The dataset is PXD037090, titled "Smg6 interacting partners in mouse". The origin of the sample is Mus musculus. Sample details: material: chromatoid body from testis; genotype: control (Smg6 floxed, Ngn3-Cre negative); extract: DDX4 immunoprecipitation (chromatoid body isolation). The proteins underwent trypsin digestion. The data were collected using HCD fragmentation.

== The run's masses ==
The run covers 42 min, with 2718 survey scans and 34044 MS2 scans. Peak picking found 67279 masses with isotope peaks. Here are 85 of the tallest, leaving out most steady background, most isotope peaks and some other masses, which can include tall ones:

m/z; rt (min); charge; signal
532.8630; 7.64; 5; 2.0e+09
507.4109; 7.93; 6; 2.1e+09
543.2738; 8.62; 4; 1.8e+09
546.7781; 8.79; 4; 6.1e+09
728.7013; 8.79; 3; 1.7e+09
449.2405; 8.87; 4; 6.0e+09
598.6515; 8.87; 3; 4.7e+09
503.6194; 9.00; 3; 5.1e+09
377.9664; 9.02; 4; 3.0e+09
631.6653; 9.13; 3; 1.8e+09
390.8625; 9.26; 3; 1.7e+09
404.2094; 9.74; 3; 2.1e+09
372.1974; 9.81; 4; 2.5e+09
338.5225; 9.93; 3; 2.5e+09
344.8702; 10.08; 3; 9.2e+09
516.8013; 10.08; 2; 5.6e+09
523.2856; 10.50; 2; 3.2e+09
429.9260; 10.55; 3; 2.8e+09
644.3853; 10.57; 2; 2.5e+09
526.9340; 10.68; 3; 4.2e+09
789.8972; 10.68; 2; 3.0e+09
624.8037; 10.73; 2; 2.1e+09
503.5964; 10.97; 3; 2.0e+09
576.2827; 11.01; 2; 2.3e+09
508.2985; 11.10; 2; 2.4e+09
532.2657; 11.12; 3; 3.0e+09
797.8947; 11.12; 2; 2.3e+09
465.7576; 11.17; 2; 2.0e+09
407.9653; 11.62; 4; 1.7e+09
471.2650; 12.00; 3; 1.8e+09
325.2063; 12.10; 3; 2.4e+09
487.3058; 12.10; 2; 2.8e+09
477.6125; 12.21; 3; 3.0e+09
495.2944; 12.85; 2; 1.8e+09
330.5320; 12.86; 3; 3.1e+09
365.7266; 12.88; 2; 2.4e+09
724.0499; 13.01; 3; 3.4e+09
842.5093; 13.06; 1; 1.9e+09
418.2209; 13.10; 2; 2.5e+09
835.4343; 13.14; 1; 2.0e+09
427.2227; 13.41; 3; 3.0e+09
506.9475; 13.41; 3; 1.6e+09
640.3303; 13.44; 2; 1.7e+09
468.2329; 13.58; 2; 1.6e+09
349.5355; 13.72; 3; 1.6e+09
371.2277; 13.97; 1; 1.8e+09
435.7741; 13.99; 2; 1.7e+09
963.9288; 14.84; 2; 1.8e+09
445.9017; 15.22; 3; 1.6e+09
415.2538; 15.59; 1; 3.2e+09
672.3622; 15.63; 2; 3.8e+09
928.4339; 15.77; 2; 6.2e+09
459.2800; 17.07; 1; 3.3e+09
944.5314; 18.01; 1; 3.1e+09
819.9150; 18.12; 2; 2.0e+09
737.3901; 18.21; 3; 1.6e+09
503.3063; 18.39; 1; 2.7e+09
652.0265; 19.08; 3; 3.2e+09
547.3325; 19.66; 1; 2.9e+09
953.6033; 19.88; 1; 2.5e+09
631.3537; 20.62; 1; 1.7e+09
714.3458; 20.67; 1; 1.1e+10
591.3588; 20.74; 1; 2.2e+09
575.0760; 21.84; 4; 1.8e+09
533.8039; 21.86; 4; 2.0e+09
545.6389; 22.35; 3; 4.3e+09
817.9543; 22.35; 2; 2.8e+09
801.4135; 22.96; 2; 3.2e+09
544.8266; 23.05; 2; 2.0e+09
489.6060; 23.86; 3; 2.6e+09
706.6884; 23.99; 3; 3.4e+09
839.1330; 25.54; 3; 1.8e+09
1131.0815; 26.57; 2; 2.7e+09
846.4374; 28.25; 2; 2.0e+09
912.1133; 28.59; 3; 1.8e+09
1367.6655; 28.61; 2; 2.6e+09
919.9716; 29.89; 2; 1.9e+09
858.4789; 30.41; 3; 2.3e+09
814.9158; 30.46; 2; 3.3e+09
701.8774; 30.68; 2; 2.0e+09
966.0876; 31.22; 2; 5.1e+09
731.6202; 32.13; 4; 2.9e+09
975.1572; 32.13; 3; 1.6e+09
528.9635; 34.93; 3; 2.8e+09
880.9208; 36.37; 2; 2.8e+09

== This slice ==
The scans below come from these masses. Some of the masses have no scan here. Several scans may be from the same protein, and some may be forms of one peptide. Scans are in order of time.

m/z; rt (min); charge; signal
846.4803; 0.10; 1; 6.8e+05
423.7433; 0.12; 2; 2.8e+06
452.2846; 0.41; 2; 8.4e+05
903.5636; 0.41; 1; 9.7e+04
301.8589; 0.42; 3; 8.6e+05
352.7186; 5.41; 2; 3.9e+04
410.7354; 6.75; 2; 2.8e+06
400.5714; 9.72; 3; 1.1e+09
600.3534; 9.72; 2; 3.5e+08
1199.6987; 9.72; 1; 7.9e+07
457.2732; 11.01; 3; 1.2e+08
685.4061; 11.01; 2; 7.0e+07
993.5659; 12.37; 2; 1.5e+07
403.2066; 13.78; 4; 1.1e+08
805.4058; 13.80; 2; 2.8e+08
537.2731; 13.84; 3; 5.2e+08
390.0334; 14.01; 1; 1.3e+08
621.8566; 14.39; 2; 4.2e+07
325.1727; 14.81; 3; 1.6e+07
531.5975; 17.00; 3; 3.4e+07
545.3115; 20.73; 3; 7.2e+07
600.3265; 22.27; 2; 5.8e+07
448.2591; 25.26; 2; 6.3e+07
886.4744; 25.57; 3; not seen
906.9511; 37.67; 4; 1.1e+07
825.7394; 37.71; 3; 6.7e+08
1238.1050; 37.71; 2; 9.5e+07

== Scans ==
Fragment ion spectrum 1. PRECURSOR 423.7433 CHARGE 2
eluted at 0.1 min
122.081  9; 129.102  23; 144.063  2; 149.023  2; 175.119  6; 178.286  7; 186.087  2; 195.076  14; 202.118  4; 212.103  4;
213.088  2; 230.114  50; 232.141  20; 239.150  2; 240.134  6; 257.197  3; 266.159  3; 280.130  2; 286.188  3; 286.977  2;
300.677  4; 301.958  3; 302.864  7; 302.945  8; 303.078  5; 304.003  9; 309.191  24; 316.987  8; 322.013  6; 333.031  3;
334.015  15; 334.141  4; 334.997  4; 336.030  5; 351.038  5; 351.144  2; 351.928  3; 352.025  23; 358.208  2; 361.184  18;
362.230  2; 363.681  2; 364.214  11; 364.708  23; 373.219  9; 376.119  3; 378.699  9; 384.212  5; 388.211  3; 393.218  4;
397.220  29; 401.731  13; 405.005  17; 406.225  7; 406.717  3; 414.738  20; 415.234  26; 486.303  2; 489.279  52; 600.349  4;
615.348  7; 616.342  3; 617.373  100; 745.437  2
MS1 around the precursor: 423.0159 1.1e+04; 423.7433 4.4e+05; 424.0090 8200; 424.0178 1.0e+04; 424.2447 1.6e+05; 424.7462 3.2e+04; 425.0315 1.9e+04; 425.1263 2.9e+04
Matched peaks: y1 (175.119), a2 (202.118), b2-H2O (212.103), b2-NH3 (213.088), b2 (230.114), y2 (232.141), internal-KK (257.197), y5-NH3^2 (300.677), y5^2 (309.191), b3 (358.208), y3 (361.184), y6-H2O^2 (364.214), y6-NH3^2 (364.708), y6^2 (373.219), precursor-H2O^2 (414.738), precursor-NH3^2 (415.234), b4 (486.303), y4 (489.279), y5-NH3 (600.349), b5 (615.348), y5 (617.373), y6 (745.437)
Possible peptides:
* TQKKEGR - near certain
Protein: Histone H2B type 1-A (H2bc1, P70696)

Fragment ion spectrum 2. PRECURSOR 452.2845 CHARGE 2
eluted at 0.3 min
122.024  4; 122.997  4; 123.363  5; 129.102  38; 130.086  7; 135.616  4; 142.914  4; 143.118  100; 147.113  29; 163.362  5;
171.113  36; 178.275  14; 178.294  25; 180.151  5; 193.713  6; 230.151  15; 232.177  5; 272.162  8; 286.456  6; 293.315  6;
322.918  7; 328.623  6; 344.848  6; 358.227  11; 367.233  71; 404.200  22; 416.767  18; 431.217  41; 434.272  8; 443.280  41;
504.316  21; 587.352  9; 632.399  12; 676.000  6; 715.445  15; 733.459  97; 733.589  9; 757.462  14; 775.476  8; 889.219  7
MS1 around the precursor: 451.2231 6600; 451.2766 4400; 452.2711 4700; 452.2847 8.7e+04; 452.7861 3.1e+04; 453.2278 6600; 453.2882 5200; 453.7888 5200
Matched peaks: y1-H2O (129.102), y1-NH3 (130.086), a2 (143.118), y1 (147.113), b2 (171.113), internal-TK (230.151), b3 (272.162), y6-H2O^2 (358.227), y6^2 (367.233), y7^2 (416.767), precursor-H2O^2 (443.280), y4 (504.316), y6-H2O (715.445), y6 (733.459), b7 (757.462)
Possible peptides:
* AVTKTQKK - near certain
Protein: Histone H2B type 1-A (H2bc1, P70696)

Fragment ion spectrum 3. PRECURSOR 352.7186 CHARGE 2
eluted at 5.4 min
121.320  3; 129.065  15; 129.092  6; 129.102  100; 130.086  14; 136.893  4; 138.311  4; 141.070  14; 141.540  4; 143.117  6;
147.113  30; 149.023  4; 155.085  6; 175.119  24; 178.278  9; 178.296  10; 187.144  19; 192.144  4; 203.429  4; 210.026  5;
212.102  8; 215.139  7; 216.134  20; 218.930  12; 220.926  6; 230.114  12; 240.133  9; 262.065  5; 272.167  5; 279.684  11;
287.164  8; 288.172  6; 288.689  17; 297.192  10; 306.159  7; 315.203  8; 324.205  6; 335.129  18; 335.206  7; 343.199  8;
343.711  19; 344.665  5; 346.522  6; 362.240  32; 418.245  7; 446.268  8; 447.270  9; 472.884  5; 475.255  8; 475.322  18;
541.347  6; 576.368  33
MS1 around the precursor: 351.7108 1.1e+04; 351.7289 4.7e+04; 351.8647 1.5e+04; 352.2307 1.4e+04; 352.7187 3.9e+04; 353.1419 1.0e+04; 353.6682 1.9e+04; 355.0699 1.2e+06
Matched peaks: b2 (129.065), y1-H2O (129.102), y1-NH3 (130.086), y1 (147.113), b3-H2O (212.102), b3 (230.114), y5-H2O^2 (279.684), y5^2 (288.689), y6-H2O^2 (315.203), y6^2 (324.205), b4 (343.199), precursor-H2O^2 (343.711), y3 (362.240), y4 (475.322), y5 (576.368)
Possible peptides:
* GATISKK - near certain
Protein: Histone H2B type 1-A (H2bc1, P70696)

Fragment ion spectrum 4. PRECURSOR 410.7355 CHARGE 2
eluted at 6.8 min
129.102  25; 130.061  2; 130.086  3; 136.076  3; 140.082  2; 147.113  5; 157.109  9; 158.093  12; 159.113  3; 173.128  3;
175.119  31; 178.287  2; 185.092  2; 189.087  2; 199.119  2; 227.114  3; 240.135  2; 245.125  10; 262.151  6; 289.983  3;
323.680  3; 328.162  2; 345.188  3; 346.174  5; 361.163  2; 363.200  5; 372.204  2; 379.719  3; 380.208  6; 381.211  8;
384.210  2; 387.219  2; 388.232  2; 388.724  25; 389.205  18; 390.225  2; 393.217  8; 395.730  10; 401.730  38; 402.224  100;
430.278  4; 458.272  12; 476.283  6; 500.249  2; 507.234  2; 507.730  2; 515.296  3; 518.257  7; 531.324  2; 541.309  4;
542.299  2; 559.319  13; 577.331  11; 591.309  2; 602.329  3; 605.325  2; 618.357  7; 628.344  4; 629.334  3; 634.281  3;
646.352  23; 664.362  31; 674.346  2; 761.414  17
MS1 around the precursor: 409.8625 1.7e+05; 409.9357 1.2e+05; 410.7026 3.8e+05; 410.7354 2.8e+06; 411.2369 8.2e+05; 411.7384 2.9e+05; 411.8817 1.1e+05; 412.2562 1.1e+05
Matched peaks: y1-H2O (157.109), y1-NH3 (158.093), y1 (175.119), internal-ST (189.087), b2-NH3 (227.114), y2-NH3 (245.125), y2 (262.151), b6^2 (323.680), b3-NH3 (328.162), b3 (345.188), y3-NH3 (346.174), y3 (363.200), precursor-H2O^2 (401.730), precursor-NH3^2 (402.224), a4 (430.278), b4 (458.272), y4 (476.283), a5 (531.324), b5-H2O (541.309), b5-NH3 (542.299), b5 (559.319), y5 (577.331), a6 (618.357), b6-H2O (628.344), b6 (646.352), y6 (664.362)
Possible peptides:
* RSTITSR - near certain
Protein: Histone H2B type 1-A (H2bc1, P70696) (or a close relative)

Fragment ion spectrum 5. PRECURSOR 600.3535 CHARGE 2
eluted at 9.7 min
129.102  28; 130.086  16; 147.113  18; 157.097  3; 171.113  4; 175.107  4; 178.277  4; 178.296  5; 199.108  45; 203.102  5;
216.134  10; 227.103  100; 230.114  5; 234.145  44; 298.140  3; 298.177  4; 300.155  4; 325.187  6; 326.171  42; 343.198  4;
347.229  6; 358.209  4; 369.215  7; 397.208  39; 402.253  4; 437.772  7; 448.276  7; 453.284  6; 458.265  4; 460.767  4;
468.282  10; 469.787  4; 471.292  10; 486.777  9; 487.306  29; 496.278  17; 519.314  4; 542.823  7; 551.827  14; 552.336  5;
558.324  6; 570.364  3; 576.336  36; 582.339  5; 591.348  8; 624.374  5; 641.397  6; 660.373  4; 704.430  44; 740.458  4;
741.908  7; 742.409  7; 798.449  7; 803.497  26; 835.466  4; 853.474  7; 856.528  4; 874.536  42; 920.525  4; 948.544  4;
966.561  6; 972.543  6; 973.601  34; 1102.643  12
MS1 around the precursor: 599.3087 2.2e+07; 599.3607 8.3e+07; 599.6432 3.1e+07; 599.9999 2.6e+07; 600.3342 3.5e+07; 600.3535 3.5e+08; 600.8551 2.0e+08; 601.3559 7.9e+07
Matched peaks: y1-H2O (129.102), y1-NH3 (130.086), y1 (147.113), internal-VA (171.113), a2 (199.108), y2-H2O (216.134), b2 (227.103), internal-GAT (230.114), y2 (234.145), a3 (298.177), internal-EVA (300.155), b3 (326.171), internal-GATI (343.198), y3 (347.229), internal-KGAT (358.209), a4 (369.215), b4 (397.208), y8^2 (402.253), y9^2 (437.772), y4 (448.276), a5 (468.282), y10^2 (487.306), b5 (496.278), y5 (519.314), y11-H2O^2 (542.823), y11^2 (551.827), y6-H2O (558.324), y6 (576.336), precursor-H2O^2 (591.348), b6 (624.374), y7 (704.430), y8 (803.497), b9-H2O (835.466), b9 (853.474), y9-H2O (856.528), y9 (874.536), b10-H2O (948.544), b10 (966.561), y10 (973.601), y11 (1102.643)
Possible peptides:
* PEVAVKGATISK - near certain
Protein: Histone H2B type 1-A (H2bc1, P70696)

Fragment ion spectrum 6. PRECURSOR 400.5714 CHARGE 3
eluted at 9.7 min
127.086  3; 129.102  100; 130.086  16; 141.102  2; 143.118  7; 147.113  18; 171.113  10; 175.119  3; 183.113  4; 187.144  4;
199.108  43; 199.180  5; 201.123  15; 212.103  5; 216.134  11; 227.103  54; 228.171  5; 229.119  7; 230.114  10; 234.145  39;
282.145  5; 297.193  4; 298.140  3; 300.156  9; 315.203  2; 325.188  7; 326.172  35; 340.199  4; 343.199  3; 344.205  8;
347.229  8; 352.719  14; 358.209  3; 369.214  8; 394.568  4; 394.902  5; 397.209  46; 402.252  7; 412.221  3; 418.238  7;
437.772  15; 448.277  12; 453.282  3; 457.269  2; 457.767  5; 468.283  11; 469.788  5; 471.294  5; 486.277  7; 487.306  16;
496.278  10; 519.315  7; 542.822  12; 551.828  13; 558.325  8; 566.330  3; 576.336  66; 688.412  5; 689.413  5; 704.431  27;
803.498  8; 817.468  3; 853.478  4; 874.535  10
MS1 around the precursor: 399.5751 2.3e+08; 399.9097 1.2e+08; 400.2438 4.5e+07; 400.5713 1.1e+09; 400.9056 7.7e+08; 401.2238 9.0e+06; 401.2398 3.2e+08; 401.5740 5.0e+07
The same neutral mass as scan 5, at another charge and at about the same time. Recurring here: scan 5's y6, y7, y8, y8^2, y9, y9^2, y10^2 and y11^2.
Matched peaks: y1-H2O (129.102), y1-NH3 (130.086), internal-VA-CO (143.118), y1 (147.113), internal-VA (171.113), internal-IS-H2O (183.113), a2 (199.108), internal-IS (201.123), internal-GAT-H2O (212.103), y2-H2O (216.134), b2 (227.103), internal-VK (228.171), internal-EV (229.119), internal-GAT (230.114), y2 (234.145), internal-EVA-H2O (282.145), internal-EVA (300.156), b3 (326.172), internal-GATI (343.199), y7-NH3^2 (344.205), y3 (347.229), y7^2 (352.719), internal-KGAT (358.209), a4 (369.214), precursor-H2O^3 (394.568), precursor-H2O^3 iso1 (394.902), b4 (397.209), y8^2 (402.252), b9-H2O^2 (418.238), y9^2 (437.772), y4 (448.277), a5 (468.283), y10^2 (487.306), b5 (496.278), y5 (519.315), y11-H2O^2 (542.822), y11^2 (551.828), y6-H2O (558.325), y6 (576.336), y7 (704.431), y8 (803.498), b9 (853.478), y9 (874.535)
Possible peptides:
* PEVAVKGATISK - near certain
Protein: Histone H2B type 1-A (H2bc1, P70696)

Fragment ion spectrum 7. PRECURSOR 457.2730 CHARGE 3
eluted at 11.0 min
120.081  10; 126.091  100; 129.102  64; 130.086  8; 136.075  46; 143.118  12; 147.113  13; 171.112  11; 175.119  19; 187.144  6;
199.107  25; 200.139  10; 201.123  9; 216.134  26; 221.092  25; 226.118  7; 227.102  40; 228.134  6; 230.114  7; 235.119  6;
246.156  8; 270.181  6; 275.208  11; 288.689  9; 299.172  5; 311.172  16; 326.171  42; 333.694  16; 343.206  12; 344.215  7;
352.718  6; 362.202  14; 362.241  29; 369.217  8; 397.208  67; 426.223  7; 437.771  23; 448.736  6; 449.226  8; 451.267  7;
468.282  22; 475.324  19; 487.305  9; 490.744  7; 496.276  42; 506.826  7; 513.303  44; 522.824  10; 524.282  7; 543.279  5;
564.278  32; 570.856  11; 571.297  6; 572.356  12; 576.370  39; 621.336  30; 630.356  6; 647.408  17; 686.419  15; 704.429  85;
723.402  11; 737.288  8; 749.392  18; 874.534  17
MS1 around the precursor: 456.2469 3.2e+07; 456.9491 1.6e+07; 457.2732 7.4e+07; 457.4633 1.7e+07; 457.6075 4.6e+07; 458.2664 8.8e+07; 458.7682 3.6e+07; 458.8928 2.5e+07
Relative to scan 5, this peptide measures about 170.10 Da heavier. Shared peaks include scan 5's b2, b3, b4, b5 and y1. Moved by the same mass, divided by the ion's charge: scan 5's y7 to 874.534 (y8 here), y8^2 to 487.305 (y9^2 here), y9^2 to 522.824 (y10^2 here), y10^2 to 572.356 (y11^2 here).
Matched peaks: immonium K(ac)-NH3 (126.091), y1-H2O (129.102), y1-NH3 (130.086), immonium K(ac) (143.118), y1 (147.113), internal-VA (171.112), a2 (199.107), internal-K(+42.01)G-CO (200.139), internal-IS (201.123), internal-SK (216.134), b2 (227.102), internal-K(+42.01)G (228.134), internal-GAT (230.114), internal-VK(+42.01) (270.181), y2 (275.208), y5^2 (288.689), internal-K(+42.01)GA (299.172), b3 (326.171), b6^2 (333.694), y7^2 (352.718), b7^2 (362.202), y3 (362.241), b4 (397.208), y8^2 (437.771), precursor-H2O^3 (451.267), a5 (468.282), y4 (475.324), y9^2 (487.305), b5 (496.276), y10^2 (522.824), y11^2 (572.356), y5 (576.370), y6 (647.408), y7-H2O (686.419), y7 (704.429), b7 (723.402), y8 (874.534)
Possible peptides:
* PEVAVK(+42.01)GATISKK - near certain
Protein: Histone H2B type 1-A (H2bc1, P70696)

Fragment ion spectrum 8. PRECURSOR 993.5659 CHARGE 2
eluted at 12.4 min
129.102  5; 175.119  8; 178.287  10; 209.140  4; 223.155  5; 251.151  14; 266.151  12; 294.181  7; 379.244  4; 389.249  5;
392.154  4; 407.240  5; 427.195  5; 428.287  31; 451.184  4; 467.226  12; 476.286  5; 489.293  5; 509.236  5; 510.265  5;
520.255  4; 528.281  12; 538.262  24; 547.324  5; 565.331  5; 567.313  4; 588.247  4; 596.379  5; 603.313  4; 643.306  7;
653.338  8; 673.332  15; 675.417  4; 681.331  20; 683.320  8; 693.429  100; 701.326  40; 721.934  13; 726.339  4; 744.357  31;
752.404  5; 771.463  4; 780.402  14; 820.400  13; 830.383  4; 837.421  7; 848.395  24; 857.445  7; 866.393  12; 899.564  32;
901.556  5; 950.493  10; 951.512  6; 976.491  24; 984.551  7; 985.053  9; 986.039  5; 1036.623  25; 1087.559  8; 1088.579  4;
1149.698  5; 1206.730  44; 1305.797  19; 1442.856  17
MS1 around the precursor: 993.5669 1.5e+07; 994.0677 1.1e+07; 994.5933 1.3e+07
Matched peaks: y1 (175.119), y3 (389.249), internal-HVGI (407.240), b5-H2O (427.195), a7 (653.338), b7 (681.331), y13^2 (721.934), a8 (752.404), y14^2 (771.463), b8 (780.402), b9-NH3 (820.400), b9 (837.421), y8 (899.564), b10 (950.493), precursor-H2O^2 (984.551), precursor-NH3^2 (985.053), y9 (1036.623), b11 (1087.559), y10 (1149.698), y11 (1206.730), y12 (1305.797), y13 (1442.856)
Possible peptides:
* ANGTTVHVGIHPSKVVITR - near certain
Protein: Large ribosomal subunit protein uL24 (Rpl26, P61255)

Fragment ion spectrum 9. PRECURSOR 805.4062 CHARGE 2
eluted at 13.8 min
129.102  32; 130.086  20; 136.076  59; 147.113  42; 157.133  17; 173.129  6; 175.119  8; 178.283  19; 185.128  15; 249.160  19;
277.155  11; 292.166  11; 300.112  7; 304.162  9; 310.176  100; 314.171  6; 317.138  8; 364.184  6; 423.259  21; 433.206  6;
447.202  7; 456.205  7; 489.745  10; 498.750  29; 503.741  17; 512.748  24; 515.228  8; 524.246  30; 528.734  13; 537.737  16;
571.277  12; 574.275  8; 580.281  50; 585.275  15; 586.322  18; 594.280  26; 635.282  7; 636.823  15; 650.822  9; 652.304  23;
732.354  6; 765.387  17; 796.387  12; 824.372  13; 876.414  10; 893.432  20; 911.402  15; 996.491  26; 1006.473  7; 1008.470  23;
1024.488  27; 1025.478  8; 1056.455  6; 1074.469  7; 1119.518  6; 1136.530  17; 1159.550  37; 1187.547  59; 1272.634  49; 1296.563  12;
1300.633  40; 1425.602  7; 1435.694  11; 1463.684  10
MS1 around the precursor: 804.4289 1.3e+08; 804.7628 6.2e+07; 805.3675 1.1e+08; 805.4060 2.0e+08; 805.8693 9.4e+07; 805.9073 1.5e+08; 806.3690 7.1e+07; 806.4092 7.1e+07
Matched peaks: y1-H2O (129.102), y1-NH3 (130.086), immonium Y (136.076), y1 (147.113), internal-IY-CO (249.160), internal-IY (277.155), y2-H2O (292.166), b2-NH3 (300.112), y2 (310.176), b2 (317.138), internal-YSI (364.184), y3 (423.259), b7-H2O^2 (447.202), b7^2 (456.205), b8-H2O^2 (503.741), b8^2 (512.748), b4 (574.275), b9-H2O^2 (585.275), y4 (586.322), b9^2 (594.280), b10^2 (650.822), b11^2 (732.354), b6 (824.372), b7 (911.402), a8 (996.491), b8-H2O (1006.473), b8 (1024.488), a9 (1159.550), b9 (1187.547), a10 (1272.634), b10 (1300.633), a11 (1435.694), b11 (1463.684)
Possible peptides:
* C(+57.02)RKESYSIYIYK - near certain
Protein: Histone H2B type 1-A (H2bc1, P70696)
Probable co-eluting peptide: LAEC(+57.02)QDQLQGYER [z=2] - y1 (175.119), b2 (185.128), y2 (304.162), b3 (314.171), y4 (524.246), y5 (652.304), y6 (765.387), y8 (1008.470), y9 (1136.530), y10 (1296.563), y11 (1425.602)

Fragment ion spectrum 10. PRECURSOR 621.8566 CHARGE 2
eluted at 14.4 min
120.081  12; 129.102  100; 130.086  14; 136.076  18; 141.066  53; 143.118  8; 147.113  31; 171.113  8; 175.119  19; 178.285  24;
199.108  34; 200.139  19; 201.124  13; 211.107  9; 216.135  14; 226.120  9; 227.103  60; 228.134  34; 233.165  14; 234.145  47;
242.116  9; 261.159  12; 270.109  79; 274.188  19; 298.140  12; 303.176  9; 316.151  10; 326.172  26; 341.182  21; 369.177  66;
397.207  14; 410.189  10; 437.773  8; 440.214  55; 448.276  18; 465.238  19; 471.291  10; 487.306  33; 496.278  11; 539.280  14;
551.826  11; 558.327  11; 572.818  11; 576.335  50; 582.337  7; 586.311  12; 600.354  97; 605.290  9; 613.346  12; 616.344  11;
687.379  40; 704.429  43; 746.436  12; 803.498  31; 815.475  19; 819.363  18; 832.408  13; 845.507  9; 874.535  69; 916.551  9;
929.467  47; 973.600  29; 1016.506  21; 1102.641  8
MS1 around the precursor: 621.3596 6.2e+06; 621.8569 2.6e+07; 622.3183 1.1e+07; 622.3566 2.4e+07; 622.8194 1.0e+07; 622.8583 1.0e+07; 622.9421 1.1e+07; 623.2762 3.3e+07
Compared with scan 5, the neutral mass is about 43.01 Da heavier. Shared peaks include that scan's y7, y8, y9, y9^2, y10, y10^2, y11 and y11^2. Shifted by that mass: that scan's b2 to 270.109, b3 to 369.177, b4 to 440.214, b5 to 539.280.
Matched peaks: y1-H2O (129.102), y1-NH3 (130.086), b1 (141.066), internal-VA-CO (143.118), y1 (147.113), internal-VA (171.113), internal-IS (201.124), y2-H2O (216.135), y2 (234.145), a2 (242.116), b2 (270.109), a3 (341.182), b3 (369.177), y9^2 (437.773), b4 (440.214), y4 (448.276), y10^2 (487.306), b10-H2O^2 (496.278), b5 (539.280), y11^2 (551.826), y6-H2O (558.327), y6 (576.335), precursor-NH3^2 (613.346), y7 (704.429), y8 (803.498), y9 (874.535), y10 (973.600), y11 (1102.641)
Possible peptides:
* (+43.01)-PEVAVKGATISK - very likely
Protein: Histone H2B type 1-A (H2bc1, P70696)

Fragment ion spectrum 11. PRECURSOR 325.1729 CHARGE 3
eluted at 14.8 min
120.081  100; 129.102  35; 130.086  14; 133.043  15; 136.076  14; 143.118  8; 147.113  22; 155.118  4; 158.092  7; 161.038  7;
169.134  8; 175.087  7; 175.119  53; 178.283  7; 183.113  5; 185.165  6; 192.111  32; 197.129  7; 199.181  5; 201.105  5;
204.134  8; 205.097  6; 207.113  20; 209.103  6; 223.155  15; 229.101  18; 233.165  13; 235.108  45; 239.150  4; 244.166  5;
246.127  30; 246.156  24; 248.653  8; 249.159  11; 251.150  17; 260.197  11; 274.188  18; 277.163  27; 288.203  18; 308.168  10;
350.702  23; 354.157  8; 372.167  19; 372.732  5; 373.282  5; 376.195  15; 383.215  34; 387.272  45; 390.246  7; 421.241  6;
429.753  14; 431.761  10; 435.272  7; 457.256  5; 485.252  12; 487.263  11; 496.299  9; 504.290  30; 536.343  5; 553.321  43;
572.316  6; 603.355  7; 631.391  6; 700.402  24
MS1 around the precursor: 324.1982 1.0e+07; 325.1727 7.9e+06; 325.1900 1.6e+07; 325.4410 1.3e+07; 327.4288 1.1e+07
Matched peaks: immonium F (120.081), a1 (133.043), y1-NH3 (158.092), y1 (175.119), y3^2 (192.111), internal-FG (205.097), internal-HA (209.103), internal-LH-CO (223.155), a2 (246.127), y2 (246.156), y4^2 (248.653), internal-LH (251.150), y5^2 (277.163), y6^2 (350.702), y3 (383.215), y4 (496.299), y5 (553.321)
Possible peptides:
* C(+57.02)LFGLHAR - near certain
Protein: PHD finger protein 1 (Phf1, A0A494B9I3)

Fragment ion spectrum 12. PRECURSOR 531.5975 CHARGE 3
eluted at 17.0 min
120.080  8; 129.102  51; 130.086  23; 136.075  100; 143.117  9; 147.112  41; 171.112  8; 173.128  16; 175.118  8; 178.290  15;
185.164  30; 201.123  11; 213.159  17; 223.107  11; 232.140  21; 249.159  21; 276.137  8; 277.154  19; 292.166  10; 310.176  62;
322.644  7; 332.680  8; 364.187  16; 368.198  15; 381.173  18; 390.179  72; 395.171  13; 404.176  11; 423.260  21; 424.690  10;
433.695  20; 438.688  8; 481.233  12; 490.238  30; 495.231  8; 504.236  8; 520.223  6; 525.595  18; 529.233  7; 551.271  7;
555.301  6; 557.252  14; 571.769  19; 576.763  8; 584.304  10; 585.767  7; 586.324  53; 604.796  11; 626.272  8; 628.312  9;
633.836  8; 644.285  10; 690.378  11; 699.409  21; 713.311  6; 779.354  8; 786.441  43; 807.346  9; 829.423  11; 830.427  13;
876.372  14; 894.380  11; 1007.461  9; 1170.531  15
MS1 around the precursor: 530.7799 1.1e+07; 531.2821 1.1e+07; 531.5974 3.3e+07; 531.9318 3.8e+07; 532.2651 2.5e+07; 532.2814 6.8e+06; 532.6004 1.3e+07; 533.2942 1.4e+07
Compared with scan 9, this peptide measures about 17.03 Da lighter. Recurring here: scan 9's y1, y2, y3 and y4. Moved by the same mass, divided by the ion's charge: scan 9's b4 to 557.252, b6 to 807.346, b7 to 894.380, b8 to 1007.461, b8^2 to 504.236.
Matched peaks: y1-H2O (129.102), y1-NH3 (130.086), immonium Y (136.075), y1 (147.112), internal-SI-CO (173.128), internal-SI (201.123), internal-IY-CO (249.159), internal-IY (277.154), y2-H2O (292.166), y2 (310.176), b5^2 (322.644), internal-YSI (364.187), b6-H2O^2 (395.171), b6^2 (404.176), y3 (423.260), b7-H2O^2 (438.688), b8-H2O^2 (495.231), b8^2 (504.236), precursor-H2O^3 (525.595), b4 (557.252), b9-H2O^2 (576.763), b9^2 (585.767), y4 (586.324), b5-H2O (626.272), b5 (644.285), y5 (699.409), a6 (779.354), y6 (786.441), b6 (807.346), b7-H2O (876.372), b7 (894.380), b8 (1007.461), b9 (1170.531)
Possible peptides:
* C(+39.99)RKESYSIYIYK - likely
Protein: Histone H2B type 1-A (H2bc1, P70696), if the peptide is right

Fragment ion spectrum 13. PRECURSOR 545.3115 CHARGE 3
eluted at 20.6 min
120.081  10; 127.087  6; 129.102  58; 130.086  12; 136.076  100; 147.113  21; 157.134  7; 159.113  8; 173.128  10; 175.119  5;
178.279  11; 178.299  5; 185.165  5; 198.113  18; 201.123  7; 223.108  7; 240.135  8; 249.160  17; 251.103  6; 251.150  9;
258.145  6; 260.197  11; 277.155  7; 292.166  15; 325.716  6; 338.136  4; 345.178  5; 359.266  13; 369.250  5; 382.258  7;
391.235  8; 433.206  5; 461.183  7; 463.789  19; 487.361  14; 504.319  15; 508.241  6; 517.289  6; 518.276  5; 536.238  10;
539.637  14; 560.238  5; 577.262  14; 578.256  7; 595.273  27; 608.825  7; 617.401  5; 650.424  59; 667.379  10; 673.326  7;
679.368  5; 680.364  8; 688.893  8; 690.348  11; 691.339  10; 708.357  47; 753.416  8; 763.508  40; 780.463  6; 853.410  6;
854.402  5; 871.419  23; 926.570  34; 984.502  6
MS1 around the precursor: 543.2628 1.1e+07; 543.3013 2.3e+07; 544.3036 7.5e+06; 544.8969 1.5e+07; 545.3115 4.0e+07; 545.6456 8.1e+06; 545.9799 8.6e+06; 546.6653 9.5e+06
Matched peaks: y1-H2O (129.102), y1-NH3 (130.086), immonium Y (136.076), y1 (147.113), internal-SI-CO (173.128), internal-SI (201.123), internal-SY-CO (223.108), b2-H2O (240.135), internal-IY-CO (249.160), internal-SY (251.103), b2 (258.145), y2 (260.197), internal-IY (277.155), internal-YK (292.166), y5^2 (325.716), internal-SYS (338.136), b3 (345.178), y3 (359.266), y6^2 (382.258), internal-YKV (391.235), y7^2 (463.789), y4 (487.361), internal-IYKV (504.319), b4 (508.241), precursor-NH3^3 (539.637), b5-H2O (577.262), b5 (595.273), y5 (650.424), a6 (680.364), y11^2 (688.893), b6-H2O (690.348), b6 (708.357), y12^2 (753.416), y6 (763.508), b7-H2O (853.410), b7-NH3 (854.402), b7 (871.419), y7 (926.570), b8 (984.502)
Possible peptides:
* KESYSIYIYKVLK - near certain
Protein: Histone H2B type 1-A (H2bc1, P70696)

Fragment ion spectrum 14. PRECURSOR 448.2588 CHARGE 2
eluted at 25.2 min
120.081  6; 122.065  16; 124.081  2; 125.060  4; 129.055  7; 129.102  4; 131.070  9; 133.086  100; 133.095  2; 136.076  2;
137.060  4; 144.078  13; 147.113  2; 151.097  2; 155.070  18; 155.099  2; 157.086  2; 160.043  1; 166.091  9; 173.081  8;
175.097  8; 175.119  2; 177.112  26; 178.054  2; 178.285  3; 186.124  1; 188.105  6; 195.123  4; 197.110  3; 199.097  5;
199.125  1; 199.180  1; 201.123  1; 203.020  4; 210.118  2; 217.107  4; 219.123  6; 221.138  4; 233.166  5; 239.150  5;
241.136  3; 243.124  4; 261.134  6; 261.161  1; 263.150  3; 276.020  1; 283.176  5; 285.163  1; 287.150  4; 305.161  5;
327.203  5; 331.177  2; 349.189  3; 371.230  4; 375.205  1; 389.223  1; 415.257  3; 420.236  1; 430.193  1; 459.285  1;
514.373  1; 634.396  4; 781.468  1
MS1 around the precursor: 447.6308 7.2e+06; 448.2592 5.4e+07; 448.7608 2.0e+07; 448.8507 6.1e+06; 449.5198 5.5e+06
Matched peaks: nothing assigned
Possible peptides: unassigned

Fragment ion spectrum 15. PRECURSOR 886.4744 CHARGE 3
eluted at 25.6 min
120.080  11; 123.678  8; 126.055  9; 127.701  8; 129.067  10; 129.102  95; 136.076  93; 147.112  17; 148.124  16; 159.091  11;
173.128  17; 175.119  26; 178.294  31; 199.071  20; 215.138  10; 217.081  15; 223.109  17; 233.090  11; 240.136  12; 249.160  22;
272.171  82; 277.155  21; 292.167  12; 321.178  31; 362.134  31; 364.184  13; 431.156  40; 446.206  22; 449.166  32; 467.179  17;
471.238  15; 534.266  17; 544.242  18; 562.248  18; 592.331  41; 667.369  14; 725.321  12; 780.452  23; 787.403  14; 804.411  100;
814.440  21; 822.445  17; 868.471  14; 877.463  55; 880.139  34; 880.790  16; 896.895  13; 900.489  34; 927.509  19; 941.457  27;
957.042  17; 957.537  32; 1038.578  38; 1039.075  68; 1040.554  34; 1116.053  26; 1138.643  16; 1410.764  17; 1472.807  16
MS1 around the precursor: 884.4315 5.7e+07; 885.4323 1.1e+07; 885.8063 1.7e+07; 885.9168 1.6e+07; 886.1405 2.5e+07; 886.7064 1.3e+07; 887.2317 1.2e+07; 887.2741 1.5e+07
Matched peaks: y1-H2O (129.102), immonium Y (136.076), y1 (147.112), b2-H2O (199.071), b2 (217.081), internal-IY-CO (249.160), internal-IY (277.155), internal-YK (292.167), y3 (321.178), b3-H2O (362.134), internal-YSI (364.184), b4-H2O (449.166), b4 (467.179), y9^2 (471.238), b5-H2O (562.248), y6 (592.331), b6-H2O (725.321), y8 (804.411), precursor-NH3^3 (880.139), y16^2 (900.489), y9 (941.457), y17^2 (957.042), y17^2 iso1 (957.537), y18^2 (1038.578), y18^2 iso1 (1039.075), y10 (1040.554), y20^2 (1138.643)
Possible peptides:
* ESYSIYIYKVLKQVHPDTGISSK as its M+2 isotope - near certain
Protein: Histone H2B type 1-A (H2bc1, P70696)

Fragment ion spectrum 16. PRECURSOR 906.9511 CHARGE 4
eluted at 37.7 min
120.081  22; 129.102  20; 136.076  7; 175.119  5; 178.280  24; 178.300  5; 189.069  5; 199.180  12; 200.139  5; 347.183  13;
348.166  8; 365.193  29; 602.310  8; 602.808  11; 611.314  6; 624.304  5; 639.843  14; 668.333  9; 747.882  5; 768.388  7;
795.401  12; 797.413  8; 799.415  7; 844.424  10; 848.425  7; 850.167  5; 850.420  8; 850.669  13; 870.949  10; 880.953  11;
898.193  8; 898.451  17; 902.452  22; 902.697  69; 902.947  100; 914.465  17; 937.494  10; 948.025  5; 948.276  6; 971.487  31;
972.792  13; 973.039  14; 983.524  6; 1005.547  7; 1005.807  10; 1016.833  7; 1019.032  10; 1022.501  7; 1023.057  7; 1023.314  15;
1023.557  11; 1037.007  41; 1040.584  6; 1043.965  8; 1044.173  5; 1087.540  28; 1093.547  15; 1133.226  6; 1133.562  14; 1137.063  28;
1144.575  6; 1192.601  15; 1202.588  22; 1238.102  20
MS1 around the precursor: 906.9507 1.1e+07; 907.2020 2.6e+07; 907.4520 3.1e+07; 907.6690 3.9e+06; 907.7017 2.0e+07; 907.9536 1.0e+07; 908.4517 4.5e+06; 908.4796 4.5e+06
Matched peaks: immonium F (120.081), y1 (175.119), a2 (200.139), b3-H2O (347.183), b3-NH3 (348.166), b3 (365.193), b12-H2O^2 (602.310), b12-H2O^2 iso1 (602.808), b12^2 (611.314), y11^2 (639.843), y13^2 (747.882), y14^2 (797.413), b8 (848.425), y31^4 (850.167), y31^4 iso1 (850.420), y31^4 iso2 (850.669), y15^2 (870.949), precursor-H2O^4 (902.452), precursor-NH3^4 (902.697), precursor-NH3^4 iso1 (902.947), y16^2 (914.465), y17^2 (971.487), y28^3 (1016.833), y18^2 (1037.007), y30^3 (1087.540), y19^2 (1093.547), y31^3 (1133.226), b11-NH3 (1133.562), y20^2 (1137.063), y21^2 (1202.588), y22^2 (1238.102)
Possible peptides:
* QVHPDTGISSKAMSIMNSFVTDIFERIASEASR - near certain
Protein: Histone H2B type 1-A (H2bc1, P70696)

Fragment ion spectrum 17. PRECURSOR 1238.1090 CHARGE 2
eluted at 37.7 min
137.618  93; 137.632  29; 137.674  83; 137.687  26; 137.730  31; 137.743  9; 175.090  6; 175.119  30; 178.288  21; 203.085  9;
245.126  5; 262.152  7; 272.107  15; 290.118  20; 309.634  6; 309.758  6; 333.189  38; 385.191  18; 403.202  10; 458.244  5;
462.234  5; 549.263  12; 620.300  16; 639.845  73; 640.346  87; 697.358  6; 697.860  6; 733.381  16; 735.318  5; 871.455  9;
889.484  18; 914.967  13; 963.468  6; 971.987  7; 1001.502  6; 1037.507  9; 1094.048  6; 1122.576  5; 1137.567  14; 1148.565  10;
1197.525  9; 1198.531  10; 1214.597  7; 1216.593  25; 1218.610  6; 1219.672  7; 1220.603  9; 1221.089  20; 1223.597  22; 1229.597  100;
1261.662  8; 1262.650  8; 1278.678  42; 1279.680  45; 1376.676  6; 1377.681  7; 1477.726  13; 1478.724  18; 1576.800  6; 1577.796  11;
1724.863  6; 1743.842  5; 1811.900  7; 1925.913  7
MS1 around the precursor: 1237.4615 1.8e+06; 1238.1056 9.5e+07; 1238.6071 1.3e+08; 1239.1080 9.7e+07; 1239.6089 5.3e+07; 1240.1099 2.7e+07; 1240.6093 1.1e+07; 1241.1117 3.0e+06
Matched peaks: a2 (175.090), y1 (175.119), b2 (203.085), y2-NH3 (245.126), y2 (262.152), b3-H2O (272.107), b3 (290.118), y3 (333.189), b4-H2O (385.191), b4 (403.202), y4 (462.234), y5 (549.263), y6 (620.300), y11^2 (639.845), y11^2 iso1 (640.346), y12^2 (697.358), y12^2 iso1 (697.860), y7 (733.381), b7 (735.318), y8 (889.484), y9-NH3 (1001.502), y10-NH3 (1148.565), b11 (1197.525), b11 iso1 (1198.531), precursor-NH3^2 (1229.597), y11-NH3 (1261.662), y11 (1278.678), y11 iso1 (1279.680), y12-NH3 (1376.676), y12-NH3 iso1 (1377.681), y13-NH3 (1477.726), y13-NH3 iso1 (1478.724), y14-NH3 (1576.800)
Possible peptides:
* AMSIMNSFVTDIFERIASEASR - near certain
Protein: Histone H2B type 1-A (H2bc1, P70696)

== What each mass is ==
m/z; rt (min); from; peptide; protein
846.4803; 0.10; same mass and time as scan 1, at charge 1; TQKKEGR; H2bc1
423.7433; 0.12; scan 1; TQKKEGR; H2bc1
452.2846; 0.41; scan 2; AVTKTQKK; H2bc1
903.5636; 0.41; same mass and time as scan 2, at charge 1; AVTKTQKK; H2bc1
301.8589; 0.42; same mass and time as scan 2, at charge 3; AVTKTQKK; H2bc1
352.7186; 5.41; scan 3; GATISKK; H2bc1
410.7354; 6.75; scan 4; RSTITSR; H2bc1 (or a close relative)
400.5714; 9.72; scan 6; PEVAVKGATISK; H2bc1
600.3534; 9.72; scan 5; PEVAVKGATISK; H2bc1
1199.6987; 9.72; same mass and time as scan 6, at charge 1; PEVAVKGATISK; H2bc1
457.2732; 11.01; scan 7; PEVAVK(+42.01)GATISKK; H2bc1
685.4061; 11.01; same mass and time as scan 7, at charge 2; PEVAVK(+42.01)GATISKK; H2bc1
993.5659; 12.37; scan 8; ANGTTVHVGIHPSKVVITR; Rpl26
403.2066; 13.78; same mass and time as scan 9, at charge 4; C(+57.02)RKESYSIYIYK; H2bc1
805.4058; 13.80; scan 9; C(+57.02)RKESYSIYIYK; H2bc1
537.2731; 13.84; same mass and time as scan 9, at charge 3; C(+57.02)RKESYSIYIYK; H2bc1
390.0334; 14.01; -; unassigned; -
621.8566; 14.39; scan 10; (+43.01)-PEVAVKGATISK; H2bc1
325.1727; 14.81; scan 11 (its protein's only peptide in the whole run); C(+57.02)LFGLHAR; Phf1 (rests on one peptide)
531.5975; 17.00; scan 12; C(+39.99)RKESYSIYIYK (uncertain); H2bc1, if the peptide is right
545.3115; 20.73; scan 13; KESYSIYIYKVLK; H2bc1
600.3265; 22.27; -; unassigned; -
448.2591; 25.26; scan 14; unassigned; -
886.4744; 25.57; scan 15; ESYSIYIYKVLKQVHPDTGISSK as its M+2 isotope; H2bc1
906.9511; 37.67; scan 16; QVHPDTGISSKAMSIMNSFVTDIFERIASEASR; H2bc1
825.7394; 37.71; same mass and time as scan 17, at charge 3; AMSIMNSFVTDIFERIASEASR; H2bc1
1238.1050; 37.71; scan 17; AMSIMNSFVTDIFERIASEASR; H2bc1

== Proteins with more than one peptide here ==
- Scans 1, 2, 3, 4, 5, 6, 7, 9, 10, 13, 15, 16 and 17: 11 peptides of Histone H2B type 1-A (H2bc1, P70696). These scans cover residues 2-14, 19-29, 34-81 and 88-94 of its 127 residues. 1 of the peptides could also come from a close relative. Scan 12 may belong here too.